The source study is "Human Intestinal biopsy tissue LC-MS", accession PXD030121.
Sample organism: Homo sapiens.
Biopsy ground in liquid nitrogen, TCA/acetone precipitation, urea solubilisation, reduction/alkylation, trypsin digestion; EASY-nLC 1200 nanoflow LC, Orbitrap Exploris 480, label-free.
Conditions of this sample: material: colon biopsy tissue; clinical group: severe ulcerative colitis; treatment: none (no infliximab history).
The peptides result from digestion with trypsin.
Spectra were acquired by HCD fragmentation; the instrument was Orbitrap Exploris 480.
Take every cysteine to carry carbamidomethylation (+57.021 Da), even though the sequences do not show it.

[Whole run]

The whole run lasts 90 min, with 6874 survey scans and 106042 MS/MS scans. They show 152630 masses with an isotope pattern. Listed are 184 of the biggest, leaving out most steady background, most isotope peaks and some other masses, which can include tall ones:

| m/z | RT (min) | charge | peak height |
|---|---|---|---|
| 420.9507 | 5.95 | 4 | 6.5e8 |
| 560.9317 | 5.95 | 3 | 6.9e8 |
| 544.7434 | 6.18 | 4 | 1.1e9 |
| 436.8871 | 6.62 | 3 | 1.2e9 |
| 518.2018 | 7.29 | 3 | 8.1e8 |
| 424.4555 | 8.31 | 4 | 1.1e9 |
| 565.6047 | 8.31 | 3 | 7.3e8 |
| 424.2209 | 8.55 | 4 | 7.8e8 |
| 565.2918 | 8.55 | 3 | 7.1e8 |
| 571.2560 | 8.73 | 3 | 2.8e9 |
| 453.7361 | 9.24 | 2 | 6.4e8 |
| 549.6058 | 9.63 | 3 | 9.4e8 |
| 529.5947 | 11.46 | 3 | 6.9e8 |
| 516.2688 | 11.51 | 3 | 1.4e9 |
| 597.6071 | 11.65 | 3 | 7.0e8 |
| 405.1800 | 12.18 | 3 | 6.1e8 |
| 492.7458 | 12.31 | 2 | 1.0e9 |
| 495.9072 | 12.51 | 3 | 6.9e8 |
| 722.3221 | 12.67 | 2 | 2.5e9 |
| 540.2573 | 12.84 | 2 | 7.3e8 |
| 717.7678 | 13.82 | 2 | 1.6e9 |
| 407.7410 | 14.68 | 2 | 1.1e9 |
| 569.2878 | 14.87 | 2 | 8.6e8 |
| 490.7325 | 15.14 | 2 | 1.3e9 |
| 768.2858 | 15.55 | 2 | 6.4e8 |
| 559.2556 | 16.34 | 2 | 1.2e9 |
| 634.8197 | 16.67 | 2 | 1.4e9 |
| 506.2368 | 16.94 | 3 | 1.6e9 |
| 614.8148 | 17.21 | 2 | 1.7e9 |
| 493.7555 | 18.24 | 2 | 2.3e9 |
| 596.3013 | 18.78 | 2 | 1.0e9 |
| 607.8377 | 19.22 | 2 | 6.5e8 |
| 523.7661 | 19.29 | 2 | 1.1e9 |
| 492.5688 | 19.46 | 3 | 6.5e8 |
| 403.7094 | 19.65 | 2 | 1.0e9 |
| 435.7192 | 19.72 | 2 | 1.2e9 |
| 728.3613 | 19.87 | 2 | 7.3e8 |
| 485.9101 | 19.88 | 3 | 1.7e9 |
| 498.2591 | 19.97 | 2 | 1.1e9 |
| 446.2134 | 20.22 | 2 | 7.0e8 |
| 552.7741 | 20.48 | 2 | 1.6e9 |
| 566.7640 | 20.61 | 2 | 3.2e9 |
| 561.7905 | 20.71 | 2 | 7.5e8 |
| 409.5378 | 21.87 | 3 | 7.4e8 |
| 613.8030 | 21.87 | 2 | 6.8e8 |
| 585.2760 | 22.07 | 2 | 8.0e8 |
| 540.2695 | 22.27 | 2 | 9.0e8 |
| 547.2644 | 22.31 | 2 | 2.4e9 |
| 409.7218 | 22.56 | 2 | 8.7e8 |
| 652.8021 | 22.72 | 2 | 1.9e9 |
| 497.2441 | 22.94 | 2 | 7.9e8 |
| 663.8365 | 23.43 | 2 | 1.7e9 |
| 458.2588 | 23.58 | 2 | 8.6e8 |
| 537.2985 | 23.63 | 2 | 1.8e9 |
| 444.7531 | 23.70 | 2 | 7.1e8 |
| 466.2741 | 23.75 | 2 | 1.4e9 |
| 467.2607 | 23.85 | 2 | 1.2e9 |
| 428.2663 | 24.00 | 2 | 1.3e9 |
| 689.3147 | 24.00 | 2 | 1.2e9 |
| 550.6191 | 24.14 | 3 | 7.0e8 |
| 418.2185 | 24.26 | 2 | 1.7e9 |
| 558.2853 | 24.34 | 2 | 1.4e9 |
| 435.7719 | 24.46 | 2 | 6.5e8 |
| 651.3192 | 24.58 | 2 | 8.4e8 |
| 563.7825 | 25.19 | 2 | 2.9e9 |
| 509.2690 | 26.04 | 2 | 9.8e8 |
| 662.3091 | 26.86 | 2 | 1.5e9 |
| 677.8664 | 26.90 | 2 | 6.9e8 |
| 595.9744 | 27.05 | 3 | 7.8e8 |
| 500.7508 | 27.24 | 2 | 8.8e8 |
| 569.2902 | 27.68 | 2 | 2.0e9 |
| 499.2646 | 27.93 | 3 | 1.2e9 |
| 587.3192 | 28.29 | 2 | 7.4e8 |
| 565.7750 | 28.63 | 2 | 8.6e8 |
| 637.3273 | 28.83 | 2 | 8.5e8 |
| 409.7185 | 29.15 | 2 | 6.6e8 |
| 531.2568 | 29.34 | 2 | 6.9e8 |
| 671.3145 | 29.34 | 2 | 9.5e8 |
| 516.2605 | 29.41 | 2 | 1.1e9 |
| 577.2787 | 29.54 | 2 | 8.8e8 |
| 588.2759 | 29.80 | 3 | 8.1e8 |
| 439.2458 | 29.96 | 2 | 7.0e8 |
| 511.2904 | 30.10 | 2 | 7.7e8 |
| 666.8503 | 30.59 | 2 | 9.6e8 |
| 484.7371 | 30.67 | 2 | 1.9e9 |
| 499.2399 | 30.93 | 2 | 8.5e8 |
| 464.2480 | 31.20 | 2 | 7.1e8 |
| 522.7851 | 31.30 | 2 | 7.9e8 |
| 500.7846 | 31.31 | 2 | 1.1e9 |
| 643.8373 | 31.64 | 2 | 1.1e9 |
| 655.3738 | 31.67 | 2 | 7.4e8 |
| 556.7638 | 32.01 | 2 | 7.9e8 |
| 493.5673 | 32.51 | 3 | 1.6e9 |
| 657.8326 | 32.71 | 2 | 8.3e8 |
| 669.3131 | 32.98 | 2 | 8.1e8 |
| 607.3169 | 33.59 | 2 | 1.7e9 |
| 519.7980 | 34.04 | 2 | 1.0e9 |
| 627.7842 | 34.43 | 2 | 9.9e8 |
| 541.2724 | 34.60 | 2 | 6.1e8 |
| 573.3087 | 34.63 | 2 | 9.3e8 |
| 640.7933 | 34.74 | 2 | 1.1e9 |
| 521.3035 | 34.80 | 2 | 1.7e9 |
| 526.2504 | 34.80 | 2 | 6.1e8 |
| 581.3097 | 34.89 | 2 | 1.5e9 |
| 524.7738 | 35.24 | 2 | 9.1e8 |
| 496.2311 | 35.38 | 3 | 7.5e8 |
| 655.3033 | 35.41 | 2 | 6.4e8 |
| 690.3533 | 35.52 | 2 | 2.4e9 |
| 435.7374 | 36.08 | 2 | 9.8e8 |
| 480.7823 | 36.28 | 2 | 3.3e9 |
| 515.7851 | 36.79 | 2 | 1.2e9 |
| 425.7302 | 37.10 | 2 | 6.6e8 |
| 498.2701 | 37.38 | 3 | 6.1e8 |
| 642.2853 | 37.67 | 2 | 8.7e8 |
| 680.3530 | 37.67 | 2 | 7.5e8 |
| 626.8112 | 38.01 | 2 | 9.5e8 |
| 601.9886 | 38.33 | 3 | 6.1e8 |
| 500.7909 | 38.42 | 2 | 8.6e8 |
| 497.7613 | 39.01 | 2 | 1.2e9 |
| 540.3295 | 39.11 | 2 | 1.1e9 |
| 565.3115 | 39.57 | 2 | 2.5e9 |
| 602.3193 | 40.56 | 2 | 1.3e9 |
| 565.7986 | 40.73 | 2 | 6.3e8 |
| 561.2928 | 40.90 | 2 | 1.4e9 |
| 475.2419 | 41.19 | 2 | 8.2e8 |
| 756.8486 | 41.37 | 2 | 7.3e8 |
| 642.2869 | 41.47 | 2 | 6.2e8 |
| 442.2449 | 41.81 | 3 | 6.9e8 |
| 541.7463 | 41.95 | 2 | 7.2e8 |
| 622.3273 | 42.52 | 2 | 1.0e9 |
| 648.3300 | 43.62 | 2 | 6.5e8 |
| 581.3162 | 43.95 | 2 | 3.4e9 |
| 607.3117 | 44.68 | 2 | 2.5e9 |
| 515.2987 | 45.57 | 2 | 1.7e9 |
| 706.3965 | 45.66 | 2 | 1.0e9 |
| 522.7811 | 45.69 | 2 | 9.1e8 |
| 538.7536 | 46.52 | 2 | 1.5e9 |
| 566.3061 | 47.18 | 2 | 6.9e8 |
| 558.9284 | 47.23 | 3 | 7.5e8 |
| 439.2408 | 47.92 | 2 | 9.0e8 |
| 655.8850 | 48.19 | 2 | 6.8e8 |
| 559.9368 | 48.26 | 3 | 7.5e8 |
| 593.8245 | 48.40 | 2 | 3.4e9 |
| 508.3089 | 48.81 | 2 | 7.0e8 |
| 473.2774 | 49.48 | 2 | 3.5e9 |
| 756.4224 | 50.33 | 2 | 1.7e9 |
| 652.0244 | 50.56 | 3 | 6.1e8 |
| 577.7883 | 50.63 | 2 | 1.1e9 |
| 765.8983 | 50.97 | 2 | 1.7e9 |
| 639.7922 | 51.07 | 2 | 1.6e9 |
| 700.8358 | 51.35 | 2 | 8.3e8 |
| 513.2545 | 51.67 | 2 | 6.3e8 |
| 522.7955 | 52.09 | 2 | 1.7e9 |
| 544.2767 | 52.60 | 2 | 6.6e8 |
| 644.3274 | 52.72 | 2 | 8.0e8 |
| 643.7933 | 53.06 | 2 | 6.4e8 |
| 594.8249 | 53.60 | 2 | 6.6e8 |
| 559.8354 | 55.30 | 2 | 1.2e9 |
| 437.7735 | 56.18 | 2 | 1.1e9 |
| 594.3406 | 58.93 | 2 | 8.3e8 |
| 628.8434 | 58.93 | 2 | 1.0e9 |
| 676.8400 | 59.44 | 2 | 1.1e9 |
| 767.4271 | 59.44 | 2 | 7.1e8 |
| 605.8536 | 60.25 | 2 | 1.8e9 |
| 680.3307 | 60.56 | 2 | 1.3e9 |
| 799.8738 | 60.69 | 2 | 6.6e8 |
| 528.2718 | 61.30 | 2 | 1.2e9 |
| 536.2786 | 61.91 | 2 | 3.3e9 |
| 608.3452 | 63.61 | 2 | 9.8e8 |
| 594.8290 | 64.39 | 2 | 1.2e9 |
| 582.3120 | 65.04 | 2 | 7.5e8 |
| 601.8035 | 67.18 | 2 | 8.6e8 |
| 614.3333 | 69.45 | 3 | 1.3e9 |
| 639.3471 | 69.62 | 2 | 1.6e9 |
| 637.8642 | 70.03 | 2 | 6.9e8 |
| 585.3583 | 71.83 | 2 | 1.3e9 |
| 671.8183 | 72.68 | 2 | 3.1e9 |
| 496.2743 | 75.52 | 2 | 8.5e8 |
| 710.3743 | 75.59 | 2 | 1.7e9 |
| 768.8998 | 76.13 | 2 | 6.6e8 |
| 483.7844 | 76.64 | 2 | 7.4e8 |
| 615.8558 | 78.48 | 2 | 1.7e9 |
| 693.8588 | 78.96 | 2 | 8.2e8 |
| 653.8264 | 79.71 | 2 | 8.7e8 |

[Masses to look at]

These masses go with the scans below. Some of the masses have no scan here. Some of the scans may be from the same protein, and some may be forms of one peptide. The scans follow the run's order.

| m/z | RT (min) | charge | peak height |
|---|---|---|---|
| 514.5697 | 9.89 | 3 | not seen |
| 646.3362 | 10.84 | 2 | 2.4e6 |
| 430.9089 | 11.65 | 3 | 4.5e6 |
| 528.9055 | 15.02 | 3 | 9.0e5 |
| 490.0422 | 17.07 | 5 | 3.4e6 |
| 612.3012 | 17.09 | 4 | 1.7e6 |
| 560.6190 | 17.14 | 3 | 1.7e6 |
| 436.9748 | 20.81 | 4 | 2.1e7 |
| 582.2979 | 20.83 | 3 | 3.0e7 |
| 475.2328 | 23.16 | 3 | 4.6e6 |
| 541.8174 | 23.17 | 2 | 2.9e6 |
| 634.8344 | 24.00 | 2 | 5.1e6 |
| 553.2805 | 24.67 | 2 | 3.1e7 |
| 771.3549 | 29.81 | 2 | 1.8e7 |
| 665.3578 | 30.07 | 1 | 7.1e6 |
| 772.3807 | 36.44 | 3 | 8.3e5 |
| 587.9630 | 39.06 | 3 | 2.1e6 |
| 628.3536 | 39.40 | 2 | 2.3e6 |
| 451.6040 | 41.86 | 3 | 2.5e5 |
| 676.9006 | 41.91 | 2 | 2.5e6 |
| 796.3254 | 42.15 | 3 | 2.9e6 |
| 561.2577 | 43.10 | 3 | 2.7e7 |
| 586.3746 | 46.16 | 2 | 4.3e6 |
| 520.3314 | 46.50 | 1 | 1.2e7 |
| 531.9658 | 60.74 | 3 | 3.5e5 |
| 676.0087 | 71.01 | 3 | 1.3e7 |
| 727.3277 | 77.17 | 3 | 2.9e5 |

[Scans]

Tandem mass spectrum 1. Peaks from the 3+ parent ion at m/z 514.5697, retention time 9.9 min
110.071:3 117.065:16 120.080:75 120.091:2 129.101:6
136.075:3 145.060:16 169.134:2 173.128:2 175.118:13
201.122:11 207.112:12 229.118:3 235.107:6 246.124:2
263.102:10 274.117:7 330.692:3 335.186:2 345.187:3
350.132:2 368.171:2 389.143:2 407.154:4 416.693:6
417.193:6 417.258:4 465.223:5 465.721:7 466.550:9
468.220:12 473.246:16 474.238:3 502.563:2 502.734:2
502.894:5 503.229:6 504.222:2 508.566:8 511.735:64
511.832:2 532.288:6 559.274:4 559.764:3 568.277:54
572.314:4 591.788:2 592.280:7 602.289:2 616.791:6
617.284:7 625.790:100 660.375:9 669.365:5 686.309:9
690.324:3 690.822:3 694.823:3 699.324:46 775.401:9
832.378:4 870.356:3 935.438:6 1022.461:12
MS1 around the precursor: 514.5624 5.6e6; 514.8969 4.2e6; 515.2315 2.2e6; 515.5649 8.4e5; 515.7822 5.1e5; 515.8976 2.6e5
Interpretation: GSFDISCDKDNKR
Confidence in the match: 0.99
Fragment matches:
117.065  a2
120.080  imm. F
145.060  b2
173.128  internal IS-CO
175.118  y1
201.122  internal IS
207.112  internal SF-CO
229.118  internal DI
235.107  internal SF
263.102  internal FD
274.117  b3-H2O
330.692  y5²⁺
350.132  internal SFD
389.143  b4-H2O
407.154  b4
417.258  y3
466.550  y11³⁺
468.220  y7²⁺
502.734  y8-H2O²⁺
508.566  precursor-H2O³⁺
511.735  y8²⁺
559.274  y9-H2O²⁺
559.764  y9-NH3²⁺
568.277  y9²⁺
616.791  y10-H2O²⁺
617.284  y10-NH3²⁺
625.790  y10²⁺
660.375  y5
690.324  y11-H2O²⁺
690.822  y11-H2O²⁺ isotope
699.324  y11²⁺
775.401  y6
935.438  y7
1022.461  y8

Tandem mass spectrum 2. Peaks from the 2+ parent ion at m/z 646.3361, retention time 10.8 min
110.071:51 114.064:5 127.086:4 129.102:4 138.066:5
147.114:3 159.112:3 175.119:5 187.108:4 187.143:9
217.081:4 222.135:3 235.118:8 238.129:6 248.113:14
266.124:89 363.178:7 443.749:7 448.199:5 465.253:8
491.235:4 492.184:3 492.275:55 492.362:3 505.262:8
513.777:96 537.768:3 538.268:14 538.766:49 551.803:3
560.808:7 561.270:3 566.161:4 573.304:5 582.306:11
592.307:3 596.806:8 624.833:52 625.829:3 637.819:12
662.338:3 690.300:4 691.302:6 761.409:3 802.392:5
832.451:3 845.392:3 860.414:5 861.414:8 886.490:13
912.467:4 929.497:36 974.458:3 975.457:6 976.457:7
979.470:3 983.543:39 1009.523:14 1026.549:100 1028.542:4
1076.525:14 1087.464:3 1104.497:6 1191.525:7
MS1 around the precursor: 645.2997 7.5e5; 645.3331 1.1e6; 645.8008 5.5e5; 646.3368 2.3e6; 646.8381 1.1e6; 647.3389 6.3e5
Interpretation: AGHPPAVK(carb)AGGMR
Confidence in the match: 0.50
Fragment matches:
110.071  imm. H
175.119  y1
235.118  internal HP
238.129  a3
248.113  b3-H2O
266.124  b3
363.178  b4
465.253  b10²⁺
491.235  y5
505.262  y10-NH3²⁺
513.777  y10²⁺
582.306  y11²⁺
637.819  precursor-NH3²⁺
662.338  y6
761.409  y7
832.451  y8
912.467  b10-NH3
929.497  b10
1009.523  y10-NH3
1026.549  y10

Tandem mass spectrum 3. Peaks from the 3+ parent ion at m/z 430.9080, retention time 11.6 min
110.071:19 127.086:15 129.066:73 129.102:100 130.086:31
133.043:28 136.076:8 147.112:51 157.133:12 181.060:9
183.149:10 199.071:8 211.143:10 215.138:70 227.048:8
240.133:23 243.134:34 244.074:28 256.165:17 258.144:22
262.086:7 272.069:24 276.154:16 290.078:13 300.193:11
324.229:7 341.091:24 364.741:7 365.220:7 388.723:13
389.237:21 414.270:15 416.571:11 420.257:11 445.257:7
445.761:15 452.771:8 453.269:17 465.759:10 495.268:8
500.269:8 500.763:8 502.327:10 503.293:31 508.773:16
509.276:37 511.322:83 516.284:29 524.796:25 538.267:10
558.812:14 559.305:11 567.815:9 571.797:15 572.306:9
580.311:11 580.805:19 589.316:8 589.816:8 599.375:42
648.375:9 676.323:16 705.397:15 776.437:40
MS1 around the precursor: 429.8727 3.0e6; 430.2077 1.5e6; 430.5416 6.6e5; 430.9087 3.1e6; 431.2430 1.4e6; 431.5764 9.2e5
Interpretation: LETK(carb)AGHPPAVK
Confidence in the match: 0.80
Fragment matches:
110.071  imm. H
129.066  internal AG
129.102  y1-H2O
130.086  y1-NH3
147.112  y1
215.138  a2
243.134  b2
256.165  y5²⁺
258.144  b4²⁺
300.193  y3-NH3
365.220  internal PPAV
388.723  y8²⁺
414.270  y4
465.759  y9-NH3²⁺
511.322  y5
516.284  y10-NH3²⁺
524.796  y10²⁺
580.311  y11-H2O²⁺
580.805  y11-NH3²⁺
589.316  y11²⁺
589.816  y11²⁺ isotope
648.375  y6
705.397  y7
776.437  y8

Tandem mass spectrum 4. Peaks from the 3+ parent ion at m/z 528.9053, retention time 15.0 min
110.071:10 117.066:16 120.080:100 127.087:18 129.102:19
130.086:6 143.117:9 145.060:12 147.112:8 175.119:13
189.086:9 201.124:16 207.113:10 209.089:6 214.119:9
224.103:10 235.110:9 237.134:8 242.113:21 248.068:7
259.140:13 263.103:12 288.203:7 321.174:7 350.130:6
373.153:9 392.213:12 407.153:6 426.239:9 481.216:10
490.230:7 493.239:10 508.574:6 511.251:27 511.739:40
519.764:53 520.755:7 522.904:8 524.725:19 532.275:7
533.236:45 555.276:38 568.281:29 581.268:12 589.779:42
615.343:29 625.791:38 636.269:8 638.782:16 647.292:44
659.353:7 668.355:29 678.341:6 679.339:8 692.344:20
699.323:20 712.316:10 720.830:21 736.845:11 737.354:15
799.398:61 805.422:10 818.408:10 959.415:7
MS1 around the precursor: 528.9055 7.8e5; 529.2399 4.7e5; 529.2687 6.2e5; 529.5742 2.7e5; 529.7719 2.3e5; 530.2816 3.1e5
Compared with scan 1, the neutral mass is about 43.01 Da heavier. The peaks in common include that scan's b2, b4 and y1. Shifted by that mass, divided by the ion's charge: scan 1's y6 to 818.408, y8²⁺ to 533.236, y9²⁺ to 589.779, y10²⁺ to 647.292, y11²⁺ to 720.830.
Interpretation: GSFDISCDK(carb)DNKR
Confidence in the match: 0.55
Also possible: GSFDISCDKDNK(carb)R (prob. 0.25)
The site of the modification is ambiguous.
Fragment matches (first sequence):
117.066  a2
120.080  imm. F
145.060  b2
175.119  y1
350.130  internal SFD
407.153  b4
481.216  y7-NH3²⁺
522.904  precursor-H2O³⁺
524.725  y8-NH3²⁺
532.275  y4
533.236  y8²⁺
581.268  y9-NH3²⁺
589.779  y9²⁺
638.782  y10-NH3²⁺
647.292  y10²⁺
712.316  y11-NH3²⁺
720.830  y11²⁺
818.408  y6

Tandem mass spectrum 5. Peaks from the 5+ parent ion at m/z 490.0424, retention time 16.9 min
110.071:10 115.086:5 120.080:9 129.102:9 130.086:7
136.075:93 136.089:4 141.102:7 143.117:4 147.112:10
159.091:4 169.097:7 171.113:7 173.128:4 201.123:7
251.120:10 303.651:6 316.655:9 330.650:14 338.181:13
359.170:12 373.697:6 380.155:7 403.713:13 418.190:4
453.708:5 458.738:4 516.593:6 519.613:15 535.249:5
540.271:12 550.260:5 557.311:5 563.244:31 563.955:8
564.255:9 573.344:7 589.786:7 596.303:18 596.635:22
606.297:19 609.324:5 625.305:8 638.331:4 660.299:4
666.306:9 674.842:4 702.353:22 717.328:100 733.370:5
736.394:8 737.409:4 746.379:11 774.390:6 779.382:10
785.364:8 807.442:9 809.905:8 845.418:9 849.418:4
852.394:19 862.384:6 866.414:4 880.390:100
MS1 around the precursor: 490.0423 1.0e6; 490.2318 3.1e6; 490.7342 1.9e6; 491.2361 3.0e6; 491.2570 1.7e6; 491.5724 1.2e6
Interpretation: GDKDFPPAAAQVAHQKPHASMDK
Confidence in the match: 0.90
Fragment matches:
110.071  imm. H
120.080  imm. F
129.102  y1-H2O
130.086  y1-NH3
147.112  y1
330.650  b6²⁺
516.593  y14³⁺
535.249  a5
540.271  y15³⁺
563.244  b5
563.955  y16³⁺
589.786  y10²⁺
596.303  y17³⁺
596.635  y17³⁺ isotope
625.305  y11²⁺
660.299  b6
674.842  y12²⁺
774.390  y14²⁺
785.364  y7
809.905  y15²⁺
845.418  y16²⁺

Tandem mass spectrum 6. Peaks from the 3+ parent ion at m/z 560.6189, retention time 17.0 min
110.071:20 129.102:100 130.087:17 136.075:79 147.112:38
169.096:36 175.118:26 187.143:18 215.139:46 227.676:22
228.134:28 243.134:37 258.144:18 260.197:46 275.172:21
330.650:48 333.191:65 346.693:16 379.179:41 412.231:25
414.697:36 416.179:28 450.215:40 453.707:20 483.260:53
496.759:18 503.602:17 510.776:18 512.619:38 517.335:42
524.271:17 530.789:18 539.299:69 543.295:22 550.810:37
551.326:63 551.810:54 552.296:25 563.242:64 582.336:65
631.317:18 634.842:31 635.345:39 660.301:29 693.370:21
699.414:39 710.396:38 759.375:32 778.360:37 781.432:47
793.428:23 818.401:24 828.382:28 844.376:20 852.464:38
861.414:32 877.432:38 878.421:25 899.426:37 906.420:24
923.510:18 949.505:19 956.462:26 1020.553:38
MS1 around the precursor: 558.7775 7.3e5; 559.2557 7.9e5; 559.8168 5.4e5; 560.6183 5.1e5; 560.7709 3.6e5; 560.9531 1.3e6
Relative to scan 5, the neutral mass is about 766.34 Da lighter. Shared peaks include scan 5's b5, b6, b6²⁺ and y1.
Interpretation: GDKDFPPAAAQVAHQK
Confidence in the match: 0.99
Fragment matches:
110.071  imm. H
129.102  y1-H2O
130.087  y1-NH3
147.112  y1
258.144  y2-NH3
275.172  y2
330.650  b6²⁺
379.179  b7²⁺
412.231  y3
414.697  b8²⁺
416.179  b4
450.215  b9²⁺
483.260  y4
510.776  y10²⁺
563.242  b5
582.336  y5
660.301  b6
693.370  y6-NH3
710.396  y6
781.432  y7
828.382  b8
852.464  y8
899.426  b9
923.510  y9
1020.553  y10

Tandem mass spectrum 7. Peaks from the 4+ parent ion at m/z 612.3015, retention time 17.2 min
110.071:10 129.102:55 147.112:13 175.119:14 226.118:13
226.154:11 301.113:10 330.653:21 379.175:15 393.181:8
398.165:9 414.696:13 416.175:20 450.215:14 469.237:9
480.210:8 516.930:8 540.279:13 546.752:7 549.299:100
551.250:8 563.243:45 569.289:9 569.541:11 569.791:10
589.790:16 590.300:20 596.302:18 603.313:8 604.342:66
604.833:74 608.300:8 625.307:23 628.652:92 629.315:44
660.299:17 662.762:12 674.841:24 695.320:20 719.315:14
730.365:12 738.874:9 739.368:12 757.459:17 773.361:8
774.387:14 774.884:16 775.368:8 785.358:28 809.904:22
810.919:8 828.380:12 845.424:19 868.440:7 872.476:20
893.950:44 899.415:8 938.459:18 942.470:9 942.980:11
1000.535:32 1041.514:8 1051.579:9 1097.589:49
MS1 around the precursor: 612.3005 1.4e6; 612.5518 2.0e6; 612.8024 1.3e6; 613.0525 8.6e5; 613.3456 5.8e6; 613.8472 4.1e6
Same neutral mass as scan 5, in a different charge state and at about the same time. Recurring here: that scan's y10²⁺, y11²⁺, y12²⁺, y14²⁺, y15²⁺, y15³⁺, y16²⁺ and y17³⁺.
Interpretation: GDKDFPPAAAQVAHQKPHASMDK
Confidence in the match: 0.99
Fragment matches:
110.071  imm. H
129.102  y1-H2O
147.112  y1
226.154  internal KP
330.653  b6²⁺
379.175  b7²⁺
393.181  y3
398.165  b4-H2O
414.696  b8²⁺
416.175  b4
450.215  b9²⁺
469.237  b14³⁺
480.210  y4
540.279  y15³⁺
551.250  y5
563.243  b5
569.289  y21⁴⁺
569.541  y21⁴⁺ isotope
569.791  y21⁴⁺ 2nd isotope
589.790  y10²⁺
590.300  b12-H2O²⁺
596.302  y17³⁺
625.307  y11²⁺
628.652  y18³⁺
660.299  b6
674.841  y12²⁺
730.365  y13-NH3²⁺
738.874  y13²⁺
774.387  y14²⁺
774.884  y14²⁺ isotope
785.358  y7
809.904  y15²⁺
828.380  b8
845.424  y16²⁺
893.950  y17²⁺
899.415  b9
942.470  y18²⁺
942.980  y18²⁺ isotope
1041.514  y9

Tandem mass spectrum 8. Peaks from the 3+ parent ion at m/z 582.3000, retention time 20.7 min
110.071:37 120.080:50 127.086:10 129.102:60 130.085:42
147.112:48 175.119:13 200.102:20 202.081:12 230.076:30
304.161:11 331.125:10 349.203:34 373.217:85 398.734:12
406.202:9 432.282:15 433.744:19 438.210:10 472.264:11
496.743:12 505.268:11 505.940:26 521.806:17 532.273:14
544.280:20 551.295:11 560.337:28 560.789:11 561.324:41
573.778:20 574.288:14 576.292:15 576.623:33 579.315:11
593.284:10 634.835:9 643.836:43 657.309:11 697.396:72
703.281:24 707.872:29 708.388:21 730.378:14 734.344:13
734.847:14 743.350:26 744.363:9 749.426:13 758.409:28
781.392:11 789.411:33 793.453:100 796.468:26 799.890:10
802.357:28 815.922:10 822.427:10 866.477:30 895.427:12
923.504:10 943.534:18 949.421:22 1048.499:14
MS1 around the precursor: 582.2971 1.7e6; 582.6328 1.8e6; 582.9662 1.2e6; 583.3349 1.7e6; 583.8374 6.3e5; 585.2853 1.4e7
Interpretation: NDTKEDVFVHQTAIK
Confidence in the match: 0.99
Fragment matches:
110.071  imm. H
120.080  imm. F
129.102  y1-H2O
130.085  y1-NH3
147.112  y1
202.081  a2
230.076  b2
331.125  b3
349.203  y6²⁺
398.734  y7²⁺
432.282  y4
438.210  internal HQTA
472.264  y8²⁺
505.940  y13³⁺
521.806  y9²⁺
544.280  y14³⁺
560.337  y5
576.292  precursor-H2O³⁺
576.623  precursor-NH3³⁺
579.315  y10²⁺
593.284  b10²⁺
634.835  y11-H2O²⁺
643.836  y11²⁺
657.309  b11²⁺
697.396  y6
703.281  b6
734.344  b13-H2O²⁺
734.847  b13-NH3²⁺
743.350  b13²⁺
758.409  y13²⁺
796.468  y7
799.890  b14²⁺
802.357  b7
815.922  y14²⁺
943.534  y8
949.421  b8
1048.499  b9

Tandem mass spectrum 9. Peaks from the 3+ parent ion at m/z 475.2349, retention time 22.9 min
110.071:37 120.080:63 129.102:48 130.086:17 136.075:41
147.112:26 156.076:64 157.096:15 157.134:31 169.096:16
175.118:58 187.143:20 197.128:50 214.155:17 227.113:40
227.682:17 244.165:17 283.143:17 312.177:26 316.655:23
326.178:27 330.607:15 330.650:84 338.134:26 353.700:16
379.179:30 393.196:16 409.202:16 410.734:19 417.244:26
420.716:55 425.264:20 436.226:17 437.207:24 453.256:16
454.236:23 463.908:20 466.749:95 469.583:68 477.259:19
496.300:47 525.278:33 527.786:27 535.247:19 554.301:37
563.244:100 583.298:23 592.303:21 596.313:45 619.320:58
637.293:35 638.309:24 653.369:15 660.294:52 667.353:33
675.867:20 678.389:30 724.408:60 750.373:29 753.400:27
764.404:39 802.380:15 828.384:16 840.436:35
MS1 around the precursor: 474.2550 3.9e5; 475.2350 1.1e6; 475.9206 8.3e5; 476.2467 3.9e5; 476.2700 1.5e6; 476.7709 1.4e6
Against scan 6, this peptide measures about 256.15 Da lighter. The peaks in common include scan 6's b5, b6, b6²⁺, b7²⁺ and b8. Moved by the same mass: that scan's y3 to 156.076 (y1 here), y4 to 227.113 (y2 here), y5 to 326.178 (y3 here), y6 to 454.236 (y4 here), y7 to 525.278 (y5 here).
Interpretation: GDKDFPPAAAQVAH
Confidence in the match: 0.99
Fragment matches:
110.071  imm. H
120.080  imm. F
156.076  y1
227.113  y2
283.143  b3-H2O
326.178  y3
330.650  b6²⁺
379.179  b7²⁺
436.226  y4-H2O
437.207  y4-NH3
454.236  y4
525.278  y5
535.247  a5
563.244  b5
596.313  y6
660.294  b6
667.353  y7
764.404  y8
828.384  b8

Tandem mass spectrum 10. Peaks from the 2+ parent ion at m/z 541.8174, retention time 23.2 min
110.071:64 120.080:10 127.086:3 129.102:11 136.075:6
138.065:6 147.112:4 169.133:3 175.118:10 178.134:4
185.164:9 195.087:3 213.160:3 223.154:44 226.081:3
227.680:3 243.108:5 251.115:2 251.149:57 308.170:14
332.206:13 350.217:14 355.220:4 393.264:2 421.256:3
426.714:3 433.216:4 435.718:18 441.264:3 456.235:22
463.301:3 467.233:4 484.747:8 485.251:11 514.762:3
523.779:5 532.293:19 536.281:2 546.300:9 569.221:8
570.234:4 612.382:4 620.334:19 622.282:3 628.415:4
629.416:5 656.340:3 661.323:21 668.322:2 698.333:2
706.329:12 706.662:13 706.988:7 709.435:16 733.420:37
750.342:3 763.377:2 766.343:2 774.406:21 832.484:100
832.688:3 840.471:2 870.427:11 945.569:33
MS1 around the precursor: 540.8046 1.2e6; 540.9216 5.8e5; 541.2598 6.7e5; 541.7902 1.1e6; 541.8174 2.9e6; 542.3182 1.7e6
Interpretation: HLVLSSGTLR
Confidence in the match: 0.99
Fragment matches:
110.071  imm. H
175.118  y1
185.164  internal LV-CO
213.160  internal LV
223.154  a2
251.149  b2
332.206  b3-H2O
350.217  b3
463.301  b4
620.334  y6
733.420  y7
832.484  y8
945.569  y9

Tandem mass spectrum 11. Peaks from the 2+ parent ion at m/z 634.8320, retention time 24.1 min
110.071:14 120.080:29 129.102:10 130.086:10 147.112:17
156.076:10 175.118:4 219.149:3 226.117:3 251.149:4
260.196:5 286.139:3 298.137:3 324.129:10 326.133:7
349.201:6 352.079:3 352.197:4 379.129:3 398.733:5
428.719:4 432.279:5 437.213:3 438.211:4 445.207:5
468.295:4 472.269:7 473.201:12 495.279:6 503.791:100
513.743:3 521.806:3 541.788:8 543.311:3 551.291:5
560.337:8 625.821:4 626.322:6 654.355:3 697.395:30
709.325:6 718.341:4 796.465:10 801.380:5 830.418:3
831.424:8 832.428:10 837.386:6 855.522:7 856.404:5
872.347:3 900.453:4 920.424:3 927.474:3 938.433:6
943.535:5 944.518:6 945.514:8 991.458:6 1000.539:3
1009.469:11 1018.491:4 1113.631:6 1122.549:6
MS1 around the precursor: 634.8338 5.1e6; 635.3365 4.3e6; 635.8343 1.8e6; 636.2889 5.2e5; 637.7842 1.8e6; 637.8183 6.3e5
Relative to scan 8, this peptide measures about 476.23 Da lighter. The peaks in common include that scan's y5, y6, y6²⁺, y7, y7²⁺, y8, y8²⁺ and y9²⁺. Shifted by that mass: scan 8's b7 to 326.133 (b3 here), b8 to 473.201 (b4 here).
Interpretation: (pyro)-EDVFVHQTAIK
Confidence in the match: 0.75
Fragment matches:
110.071  imm. H
120.080  imm. F
129.102  y1-H2O
130.086  y1-NH3
147.112  y1
260.196  y2
298.137  a3
326.133  b3
349.201  y6²⁺
398.733  y7²⁺
432.279  y4
438.211  internal HQTA
445.207  a4
472.269  y8²⁺
473.201  b4
521.806  y9²⁺
543.311  y5-NH3
560.337  y5
625.821  precursor-H2O²⁺
626.322  precursor-NH3²⁺
697.395  y6
709.325  b6
796.465  y7
837.386  b7
920.424  b8-H2O
938.433  b8
943.535  y8
991.458  b9-H2O
1009.469  b9
1122.549  b10

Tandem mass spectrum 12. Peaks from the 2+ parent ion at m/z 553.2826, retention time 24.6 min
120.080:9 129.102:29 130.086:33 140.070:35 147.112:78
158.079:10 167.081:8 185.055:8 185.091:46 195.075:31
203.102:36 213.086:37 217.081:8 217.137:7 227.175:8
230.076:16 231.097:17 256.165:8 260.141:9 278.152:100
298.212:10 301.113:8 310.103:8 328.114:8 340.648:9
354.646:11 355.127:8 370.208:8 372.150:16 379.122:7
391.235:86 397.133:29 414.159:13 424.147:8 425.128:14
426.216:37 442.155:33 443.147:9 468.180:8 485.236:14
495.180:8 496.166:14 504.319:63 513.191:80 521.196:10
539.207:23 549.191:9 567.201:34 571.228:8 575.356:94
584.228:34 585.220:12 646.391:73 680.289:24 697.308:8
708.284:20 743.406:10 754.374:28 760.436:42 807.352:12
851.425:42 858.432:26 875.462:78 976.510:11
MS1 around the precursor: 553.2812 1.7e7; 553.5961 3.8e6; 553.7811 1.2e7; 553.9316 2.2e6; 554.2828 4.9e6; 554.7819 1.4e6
Interpretation: ETDNAAIIMK
Confidence in the match: 0.90
Fragment matches:
129.102  y1-H2O
130.086  y1-NH3
147.112  y1
203.102  a2
213.086  b2-H2O
217.081  internal TD
227.175  internal II
230.076  internal DN
231.097  b2
256.165  internal AAI
260.141  y2-H2O
278.152  y2
298.212  internal AII
301.113  internal DNA
328.114  b3-H2O
370.208  internal NAAI
372.150  internal DNAA
391.235  y3
442.155  b4-H2O
504.319  y4
513.191  b5-H2O
575.356  y5
584.228  b6-H2O
646.391  y6
697.308  b7-H2O
743.406  y7-NH3
760.436  y7
858.432  y8-NH3
875.462  y8
976.510  y9

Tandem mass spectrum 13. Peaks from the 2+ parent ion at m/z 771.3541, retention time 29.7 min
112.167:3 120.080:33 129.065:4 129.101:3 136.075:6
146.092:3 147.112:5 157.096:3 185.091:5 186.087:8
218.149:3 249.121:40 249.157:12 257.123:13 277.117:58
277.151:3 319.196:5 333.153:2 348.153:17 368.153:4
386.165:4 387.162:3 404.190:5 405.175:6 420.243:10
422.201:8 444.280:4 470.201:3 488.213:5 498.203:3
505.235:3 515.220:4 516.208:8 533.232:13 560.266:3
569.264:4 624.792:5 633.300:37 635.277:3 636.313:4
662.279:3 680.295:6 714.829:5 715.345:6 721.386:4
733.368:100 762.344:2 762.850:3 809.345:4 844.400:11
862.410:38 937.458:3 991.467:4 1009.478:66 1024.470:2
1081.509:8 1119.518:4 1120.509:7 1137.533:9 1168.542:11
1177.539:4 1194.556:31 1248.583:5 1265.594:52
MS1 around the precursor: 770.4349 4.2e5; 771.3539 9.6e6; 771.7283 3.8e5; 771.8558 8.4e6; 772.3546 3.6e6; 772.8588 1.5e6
Interpretation: FEAGQFEPSETTAK
Confidence in the match: 0.99
Fragment matches:
120.080  imm. F
129.065  internal AG
129.101  y1-H2O
147.112  y1
157.096  internal PS-CO
185.091  internal PS
186.087  internal GQ
218.149  y2
249.121  a2
257.123  internal AGQ
277.117  b2
319.196  y3
333.153  internal GQF
348.153  b3
386.165  internal EAGQ
387.162  b4-H2O
404.190  internal AGQF
405.175  b4
420.243  y4
505.235  a5
515.220  b5-H2O
516.208  b5-NH3
533.232  b5
560.266  y10-H2O²⁺
624.792  y12-NH3²⁺
633.300  y12²⁺
636.313  y6
680.295  b6
733.368  y7
762.344  precursor-H2O²⁺
762.850  precursor-H2O²⁺ isotope
809.345  b7
844.400  y8-H2O
862.410  y8
991.467  y9-H2O
1009.478  y9
1119.518  y10-H2O
1120.509  y10-NH3
1137.533  y10
1177.539  y11-NH3
1194.556  y11
1265.594  y12

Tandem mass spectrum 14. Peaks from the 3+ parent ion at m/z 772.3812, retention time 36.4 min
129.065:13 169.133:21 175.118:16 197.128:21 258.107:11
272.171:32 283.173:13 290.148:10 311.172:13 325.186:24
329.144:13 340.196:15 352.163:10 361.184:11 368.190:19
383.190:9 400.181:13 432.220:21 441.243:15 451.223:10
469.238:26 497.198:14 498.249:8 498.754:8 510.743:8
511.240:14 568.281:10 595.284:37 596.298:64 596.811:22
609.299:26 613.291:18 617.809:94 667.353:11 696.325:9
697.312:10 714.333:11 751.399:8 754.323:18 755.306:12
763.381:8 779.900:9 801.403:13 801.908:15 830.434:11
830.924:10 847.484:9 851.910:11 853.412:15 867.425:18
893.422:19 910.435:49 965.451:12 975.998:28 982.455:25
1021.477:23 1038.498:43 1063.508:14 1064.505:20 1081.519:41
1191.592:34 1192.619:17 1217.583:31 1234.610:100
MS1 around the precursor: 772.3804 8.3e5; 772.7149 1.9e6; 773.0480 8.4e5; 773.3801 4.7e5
Interpretation: GAEAANVTGPGGVPVQGSK(carb)YAADR
Confidence in the match: 0.90
Fragment matches:
129.065  b2
169.133  internal VP-CO
175.118  y1
197.128  internal VP
258.107  b3
290.148  y2
311.172  internal PGGV
325.186  internal PVQ
329.144  b4
361.184  y3
400.181  b5
432.220  y4
469.238  internal PVQGS
497.198  b6-NH3
510.743  y9-H2O²⁺
511.240  y9-NH3²⁺
595.284  y5
609.299  y11-NH3²⁺
613.291  b7
617.809  y11²⁺
667.353  y12²⁺
696.325  b8-H2O
697.312  b8-NH3
714.333  b8
754.323  b9-NH3
801.403  y16²⁺
801.908  y16²⁺ isotope
853.412  y7
910.435  y8
982.455  b12
1021.477  y9-NH3
1038.498  y9
1063.508  b13-H2O
1064.505  b13-NH3
1081.519  b13
1217.583  y11-NH3
1234.610  y11

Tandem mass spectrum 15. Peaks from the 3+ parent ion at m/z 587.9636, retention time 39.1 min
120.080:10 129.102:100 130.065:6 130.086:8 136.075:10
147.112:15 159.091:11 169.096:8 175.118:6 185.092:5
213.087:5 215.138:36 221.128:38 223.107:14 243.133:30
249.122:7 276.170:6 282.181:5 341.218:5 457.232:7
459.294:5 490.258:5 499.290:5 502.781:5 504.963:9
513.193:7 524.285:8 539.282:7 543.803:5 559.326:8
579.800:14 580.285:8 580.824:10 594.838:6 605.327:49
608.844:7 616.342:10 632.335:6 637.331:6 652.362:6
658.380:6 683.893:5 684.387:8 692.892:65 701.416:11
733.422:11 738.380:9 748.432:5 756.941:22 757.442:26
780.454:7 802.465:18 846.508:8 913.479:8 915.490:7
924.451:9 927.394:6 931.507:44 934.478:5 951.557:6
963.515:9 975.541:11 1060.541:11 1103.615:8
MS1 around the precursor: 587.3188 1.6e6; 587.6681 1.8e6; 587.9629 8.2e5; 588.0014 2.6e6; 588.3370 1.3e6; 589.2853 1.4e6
Interpretation: ETDNAAIIMK(carb)VDKDR
Confidence in the match: 0.30
Fragment matches:
175.118  y1
213.087  b2-H2O
513.193  b5-H2O
524.285  y8²⁺
580.824  y9²⁺
616.342  y10²⁺
632.335  y5
934.478  y7

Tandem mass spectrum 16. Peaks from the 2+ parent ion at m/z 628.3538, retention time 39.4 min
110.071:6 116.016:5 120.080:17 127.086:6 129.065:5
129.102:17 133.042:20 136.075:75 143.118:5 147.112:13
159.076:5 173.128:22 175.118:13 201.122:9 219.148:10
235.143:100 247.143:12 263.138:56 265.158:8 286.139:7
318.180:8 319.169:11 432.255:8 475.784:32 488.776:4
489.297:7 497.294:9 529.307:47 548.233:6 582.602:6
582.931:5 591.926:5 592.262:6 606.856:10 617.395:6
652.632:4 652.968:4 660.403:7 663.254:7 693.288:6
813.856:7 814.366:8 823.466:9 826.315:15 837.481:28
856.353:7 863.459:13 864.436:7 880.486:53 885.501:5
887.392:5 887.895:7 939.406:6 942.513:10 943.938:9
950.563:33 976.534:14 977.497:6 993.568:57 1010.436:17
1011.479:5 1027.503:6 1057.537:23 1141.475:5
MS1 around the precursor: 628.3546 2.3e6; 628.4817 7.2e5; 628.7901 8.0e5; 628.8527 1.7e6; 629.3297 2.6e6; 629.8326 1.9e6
Interpretation: YVLGYK(carb)QTLK
Confidence in the match: 0.85
Fragment matches:
129.102  y1-H2O
136.075  imm. Y
147.112  y1
235.143  a2
263.138  b2
488.776  y8-NH3²⁺
489.297  y4
497.294  y8²⁺
660.403  y5
823.466  y6
863.459  y7-NH3
880.486  y7
976.534  y8-NH3
993.568  y8

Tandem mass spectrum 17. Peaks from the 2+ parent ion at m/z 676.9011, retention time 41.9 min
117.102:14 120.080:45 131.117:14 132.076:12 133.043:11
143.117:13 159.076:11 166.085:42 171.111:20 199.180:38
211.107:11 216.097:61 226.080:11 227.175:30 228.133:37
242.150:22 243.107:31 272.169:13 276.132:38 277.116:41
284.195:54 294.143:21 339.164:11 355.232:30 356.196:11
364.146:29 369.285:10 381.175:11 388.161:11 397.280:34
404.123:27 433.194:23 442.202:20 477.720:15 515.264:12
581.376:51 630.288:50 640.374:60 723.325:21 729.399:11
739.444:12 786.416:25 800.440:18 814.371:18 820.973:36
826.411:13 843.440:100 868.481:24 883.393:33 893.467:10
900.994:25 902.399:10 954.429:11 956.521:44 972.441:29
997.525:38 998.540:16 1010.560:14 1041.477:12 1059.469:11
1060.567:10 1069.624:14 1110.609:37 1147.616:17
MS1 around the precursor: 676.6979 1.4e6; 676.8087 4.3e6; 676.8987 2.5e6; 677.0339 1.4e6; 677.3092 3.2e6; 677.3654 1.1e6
Interpretation: AVILIGGPQK(carb)GTR
Confidence in the match: 0.90
Fragment matches:
143.117  a2
171.111  b2
228.133  internal IGG
284.195  b3
356.196  y6-H2O²⁺
369.285  a4
397.280  b4
729.399  y6
786.416  y7
826.411  y8-NH3
843.440  y8
956.521  y9

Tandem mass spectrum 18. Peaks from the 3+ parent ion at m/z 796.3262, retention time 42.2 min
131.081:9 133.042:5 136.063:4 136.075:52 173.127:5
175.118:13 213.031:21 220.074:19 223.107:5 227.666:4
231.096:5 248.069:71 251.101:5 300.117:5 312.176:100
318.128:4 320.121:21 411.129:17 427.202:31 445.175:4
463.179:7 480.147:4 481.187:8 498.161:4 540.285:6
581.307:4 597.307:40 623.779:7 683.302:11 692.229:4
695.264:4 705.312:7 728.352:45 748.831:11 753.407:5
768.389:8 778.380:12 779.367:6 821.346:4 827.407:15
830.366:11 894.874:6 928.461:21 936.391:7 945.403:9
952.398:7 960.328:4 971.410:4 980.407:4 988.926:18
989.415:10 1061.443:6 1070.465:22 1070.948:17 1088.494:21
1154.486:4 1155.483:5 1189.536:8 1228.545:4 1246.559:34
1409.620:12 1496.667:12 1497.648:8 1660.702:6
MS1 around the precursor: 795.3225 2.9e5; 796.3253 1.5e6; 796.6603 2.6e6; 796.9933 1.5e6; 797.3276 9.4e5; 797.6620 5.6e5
Interpretation: SCYSTEYSYGTCTVMGIN(deam)HR
Confidence in the match: 0.99
Fragment matches:
133.042  imm. C(cam)
136.075  imm. Y
175.118  y1
220.074  a2
223.107  internal YS-CO
231.096  internal TE
248.069  b2
251.101  internal YS
300.117  internal STE-H2O
312.176  y2
318.128  internal STE
411.129  b3
427.202  y3
480.147  b4-H2O
481.187  internal YSTE
498.161  b4
540.285  y4
597.307  y5
623.779  y11²⁺
705.312  y12²⁺
728.352  y6
748.831  y13²⁺
821.346  y14-H2O²⁺
827.407  y7
830.366  y14²⁺
894.874  y15²⁺
928.461  y8
936.391  y16-H2O²⁺
945.403  y16²⁺
960.328  b8-H2O
980.407  y17-NH3²⁺
988.926  y17²⁺
1061.443  y18-H2O²⁺
1070.465  y18²⁺
1088.494  y9
1189.536  y10
1228.545  y11-H2O
1246.559  y11
1409.620  y12
1496.667  y13

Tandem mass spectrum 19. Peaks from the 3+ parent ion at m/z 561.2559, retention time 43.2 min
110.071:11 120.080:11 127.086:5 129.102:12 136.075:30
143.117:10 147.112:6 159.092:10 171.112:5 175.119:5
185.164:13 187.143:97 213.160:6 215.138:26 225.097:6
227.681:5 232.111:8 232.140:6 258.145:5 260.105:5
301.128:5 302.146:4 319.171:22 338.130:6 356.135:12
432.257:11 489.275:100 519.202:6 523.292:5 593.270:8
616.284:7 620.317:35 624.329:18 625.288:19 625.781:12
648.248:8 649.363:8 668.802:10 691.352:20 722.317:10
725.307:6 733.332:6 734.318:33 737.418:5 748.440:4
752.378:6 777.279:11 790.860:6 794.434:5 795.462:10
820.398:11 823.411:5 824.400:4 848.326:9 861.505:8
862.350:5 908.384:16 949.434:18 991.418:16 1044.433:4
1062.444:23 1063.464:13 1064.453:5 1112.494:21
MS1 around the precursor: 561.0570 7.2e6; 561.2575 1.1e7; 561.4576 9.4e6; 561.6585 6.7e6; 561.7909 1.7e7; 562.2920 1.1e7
Interpretation: TLMSHYEEAMGLSGR
Confidence in the match: 0.99
Fragment matches:
110.071  imm. H
136.075  imm. Y
143.117  internal GL-CO
171.112  internal GL
175.119  y1
187.143  a2
215.138  b2
225.097  internal SH
232.140  y2
258.145  internal GLS
260.105  internal AMG
301.128  internal HY
302.146  y3-NH3
319.171  y3
338.130  internal MSH-H2O
356.135  internal MSH
432.257  y4
489.275  y5
519.202  internal MSHY
616.284  y11-H2O²⁺
620.317  y6
625.288  y11²⁺
668.802  y12²⁺
691.352  y7
725.307  y13-H2O²⁺
733.332  b6
734.318  y13²⁺
790.860  y14²⁺
820.398  y8
949.434  y9
991.418  b8
1044.433  b9-H2O
1062.444  b9
1112.494  y10

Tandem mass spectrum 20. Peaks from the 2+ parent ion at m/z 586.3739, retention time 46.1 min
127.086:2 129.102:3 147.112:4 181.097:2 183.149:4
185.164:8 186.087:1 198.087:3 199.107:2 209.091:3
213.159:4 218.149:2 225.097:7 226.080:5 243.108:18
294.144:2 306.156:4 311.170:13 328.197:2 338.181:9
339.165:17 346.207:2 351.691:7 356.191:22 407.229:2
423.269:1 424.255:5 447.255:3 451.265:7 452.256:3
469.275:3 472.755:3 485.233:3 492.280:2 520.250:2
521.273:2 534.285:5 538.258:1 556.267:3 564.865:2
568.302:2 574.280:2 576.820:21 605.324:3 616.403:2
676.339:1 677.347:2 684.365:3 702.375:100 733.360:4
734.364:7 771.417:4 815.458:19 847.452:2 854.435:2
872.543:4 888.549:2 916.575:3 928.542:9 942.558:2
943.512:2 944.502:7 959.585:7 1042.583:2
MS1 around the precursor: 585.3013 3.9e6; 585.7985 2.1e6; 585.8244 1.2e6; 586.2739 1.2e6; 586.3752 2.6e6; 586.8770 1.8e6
Interpretation: VIATK(carb)VLGTVK
Confidence in the match: 0.25
Also possible: VLATK(carb)VLGTVK (prob. 0.10)
I/L variants: identical fragment masses.
Fragment matches (first sequence):
129.102  y1-H2O
147.112  y1
185.164  a2
213.159  b2
616.403  y6
888.549  y8
942.558  y9-NH3
959.585  y9

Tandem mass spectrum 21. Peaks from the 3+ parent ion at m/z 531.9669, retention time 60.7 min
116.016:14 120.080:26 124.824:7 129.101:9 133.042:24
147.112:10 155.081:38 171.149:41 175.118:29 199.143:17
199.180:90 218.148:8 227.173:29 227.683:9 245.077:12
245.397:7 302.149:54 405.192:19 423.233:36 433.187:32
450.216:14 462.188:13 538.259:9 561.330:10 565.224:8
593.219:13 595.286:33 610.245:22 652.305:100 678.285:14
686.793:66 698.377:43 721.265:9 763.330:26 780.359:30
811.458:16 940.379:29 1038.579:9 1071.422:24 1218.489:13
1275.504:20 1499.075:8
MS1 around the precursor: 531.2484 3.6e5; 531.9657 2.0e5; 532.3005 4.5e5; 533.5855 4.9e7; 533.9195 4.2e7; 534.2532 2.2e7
Interpretation: VVDELNLLHTELAK
Confidence in the match: 0.90
Fragment matches:
129.101  y1-H2O
147.112  y1
171.149  a2
199.143  b2
218.148  y2
561.330  y5
698.377  y6
811.458  y7
1038.579  y9

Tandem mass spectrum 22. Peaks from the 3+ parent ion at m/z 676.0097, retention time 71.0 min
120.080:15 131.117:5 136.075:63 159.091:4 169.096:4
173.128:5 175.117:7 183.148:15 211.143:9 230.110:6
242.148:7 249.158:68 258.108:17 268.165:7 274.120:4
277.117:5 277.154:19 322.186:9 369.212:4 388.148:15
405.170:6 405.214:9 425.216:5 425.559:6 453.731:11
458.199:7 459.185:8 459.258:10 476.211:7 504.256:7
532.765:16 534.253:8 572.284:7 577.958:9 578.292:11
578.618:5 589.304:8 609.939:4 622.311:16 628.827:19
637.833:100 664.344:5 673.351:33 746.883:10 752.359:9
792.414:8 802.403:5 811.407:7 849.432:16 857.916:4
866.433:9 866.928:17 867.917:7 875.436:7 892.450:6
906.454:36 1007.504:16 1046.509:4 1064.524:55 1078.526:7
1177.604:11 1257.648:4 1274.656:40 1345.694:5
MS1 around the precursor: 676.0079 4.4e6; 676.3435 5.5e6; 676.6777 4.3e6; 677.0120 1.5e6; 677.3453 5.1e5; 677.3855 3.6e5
Interpretation: YLQEFAPLGTGGGLYHFR
Confidence in the match: 0.99
Fragment matches:
120.080  imm. F
136.075  imm. Y
169.096  internal AP
175.117  y1
183.148  internal PL-CO
211.143  internal PL
230.110  internal QE-CO
242.148  internal LQ
249.158  a2
258.108  internal QE
268.165  internal PLG
277.117  internal EF
277.154  b2
322.186  y2
369.212  internal PLGT
405.214  b3
425.216  y7²⁺
453.731  y8²⁺
476.211  internal QEFA
504.256  y9²⁺
532.765  y10²⁺
534.253  b4
589.304  y11²⁺
622.311  y4
628.827  y12-H2O²⁺
637.833  y12²⁺
664.344  y13-H2O²⁺
673.351  y13²⁺
746.883  y14²⁺
752.359  b6
792.414  y6
802.403  y15-H2O²⁺
811.407  y15²⁺
849.432  y7
866.433  y16-H2O²⁺
866.928  y16-NH3²⁺
875.436  y16²⁺
906.454  y8
1007.504  y9
1046.509  y10-H2O
1064.524  y10
1274.656  y12
1345.694  y13

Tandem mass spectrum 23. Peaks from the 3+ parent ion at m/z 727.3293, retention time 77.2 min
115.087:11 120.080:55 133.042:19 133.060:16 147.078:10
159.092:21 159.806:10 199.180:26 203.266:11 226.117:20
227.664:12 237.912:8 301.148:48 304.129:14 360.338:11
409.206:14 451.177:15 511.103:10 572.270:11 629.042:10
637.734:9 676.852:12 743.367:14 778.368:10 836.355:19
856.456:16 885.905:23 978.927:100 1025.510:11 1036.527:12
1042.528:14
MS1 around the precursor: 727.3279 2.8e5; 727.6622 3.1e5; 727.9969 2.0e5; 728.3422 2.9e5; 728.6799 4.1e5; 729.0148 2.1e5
Interpretation: SSFESSCPQQWIK(carb)YFDK
Confidence in the match: 0.40
Fragment matches:
120.080  imm. F
133.042  imm. C(cam)
147.078  a2
159.092  imm. W
304.129  b3-H2O
409.206  y3
451.177  b4
572.270  y4
743.367  y5
778.368  y11²⁺
856.456  y6
1025.510  y7-NH3
1042.528  y7

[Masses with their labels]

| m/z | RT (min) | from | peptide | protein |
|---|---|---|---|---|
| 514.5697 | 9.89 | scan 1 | GSFDISCDKDNKR | CAMP |
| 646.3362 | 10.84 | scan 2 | AGHPPAVK(carb)AGGMR (uncertain) | DAP, if the peptide is right |
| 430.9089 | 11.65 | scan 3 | LETK(carb)AGHPPAVK (uncertain) | DAP, if the peptide is right |
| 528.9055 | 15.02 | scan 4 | GSFDISCDK(carb)DNKR (uncertain) | CAMP, if the peptide is right |
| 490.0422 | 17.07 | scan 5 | GDKDFPPAAAQVAHQKPHASMDK | DAP |
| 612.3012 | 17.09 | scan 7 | GDKDFPPAAAQVAHQKPHASMDK | DAP |
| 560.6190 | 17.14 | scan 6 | GDKDFPPAAAQVAHQK | DAP |
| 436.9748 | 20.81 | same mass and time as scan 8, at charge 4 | NDTKEDVFVHQTAIK | YBX1 (or a close relative) |
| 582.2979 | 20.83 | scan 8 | NDTKEDVFVHQTAIK | YBX1 (or a close relative) |
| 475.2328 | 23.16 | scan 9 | GDKDFPPAAAQVAH | DAP |
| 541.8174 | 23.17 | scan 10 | HLVLSSGTLR | PXDN |
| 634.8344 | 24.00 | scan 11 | (pyro)-EDVFVHQTAIK (uncertain) | YBX1 (or a close relative), if the peptide is right |
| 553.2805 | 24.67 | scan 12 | ETDNAAIIMK | GMFG |
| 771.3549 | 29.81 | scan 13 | FEAGQFEPSETTAK | COA6 |
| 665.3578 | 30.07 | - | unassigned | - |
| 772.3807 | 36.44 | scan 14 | GAEAANVTGPGGVPVQGSK(carb)YAADR | YBX1 |
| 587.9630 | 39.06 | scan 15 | ETDNAAIIMK(carb)VDKDR (only a guess) | GMFG, if the peptide is right |
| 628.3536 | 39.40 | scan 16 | YVLGYK(carb)QTLK | RPL30 |
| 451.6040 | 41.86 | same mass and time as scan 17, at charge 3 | AVILIGGPQK(carb)GTR | GMPPA |
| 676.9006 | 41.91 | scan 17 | AVILIGGPQK(carb)GTR | GMPPA |
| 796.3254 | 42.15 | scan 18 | SCYSTEYSYGTCTVMGIN(deam)HR | DEFA6 |
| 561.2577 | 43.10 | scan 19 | TLMSHYEEAMGLSGR | NFATC2IP |
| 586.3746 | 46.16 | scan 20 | VIATK(carb)VLGTVK (only a guess) | YBX1 (or a close relative), if the peptide is right |
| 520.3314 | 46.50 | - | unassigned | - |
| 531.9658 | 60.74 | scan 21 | VVDELNLLHTELAK | APPL2 |
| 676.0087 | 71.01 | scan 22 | YLQEFAPLGTGGGLYHFR | GMPPA |
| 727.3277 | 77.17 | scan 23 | SSFESSCPQQWIK(carb)YFDK (only a guess) | COA6, if the peptide is right |

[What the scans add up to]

- Scans 5, 6, 7 and 9: 3 peptides of Death-associated protein 1 (DAP, P51397). These scans cover residues 66-88 of its 102 residues. Scans 2 and 3 may belong here too.
- Scans 8 and 14: 2 peptides of Y-box-binding protein 1 (YBX1, P67809). These scans cover residues 78-92 and 119-142 of its 324 residues. 1 of the peptides could also come from a close relative. Scans 11 and 20 may belong here too.
- Scans 17 and 22: 2 peptides of Mannose-1-phosphate guanylyltransferase regulatory subunit alpha (GMPPA, Q96IJ6). These scans cover residues 4-16 and 82-99 of its 420 residues.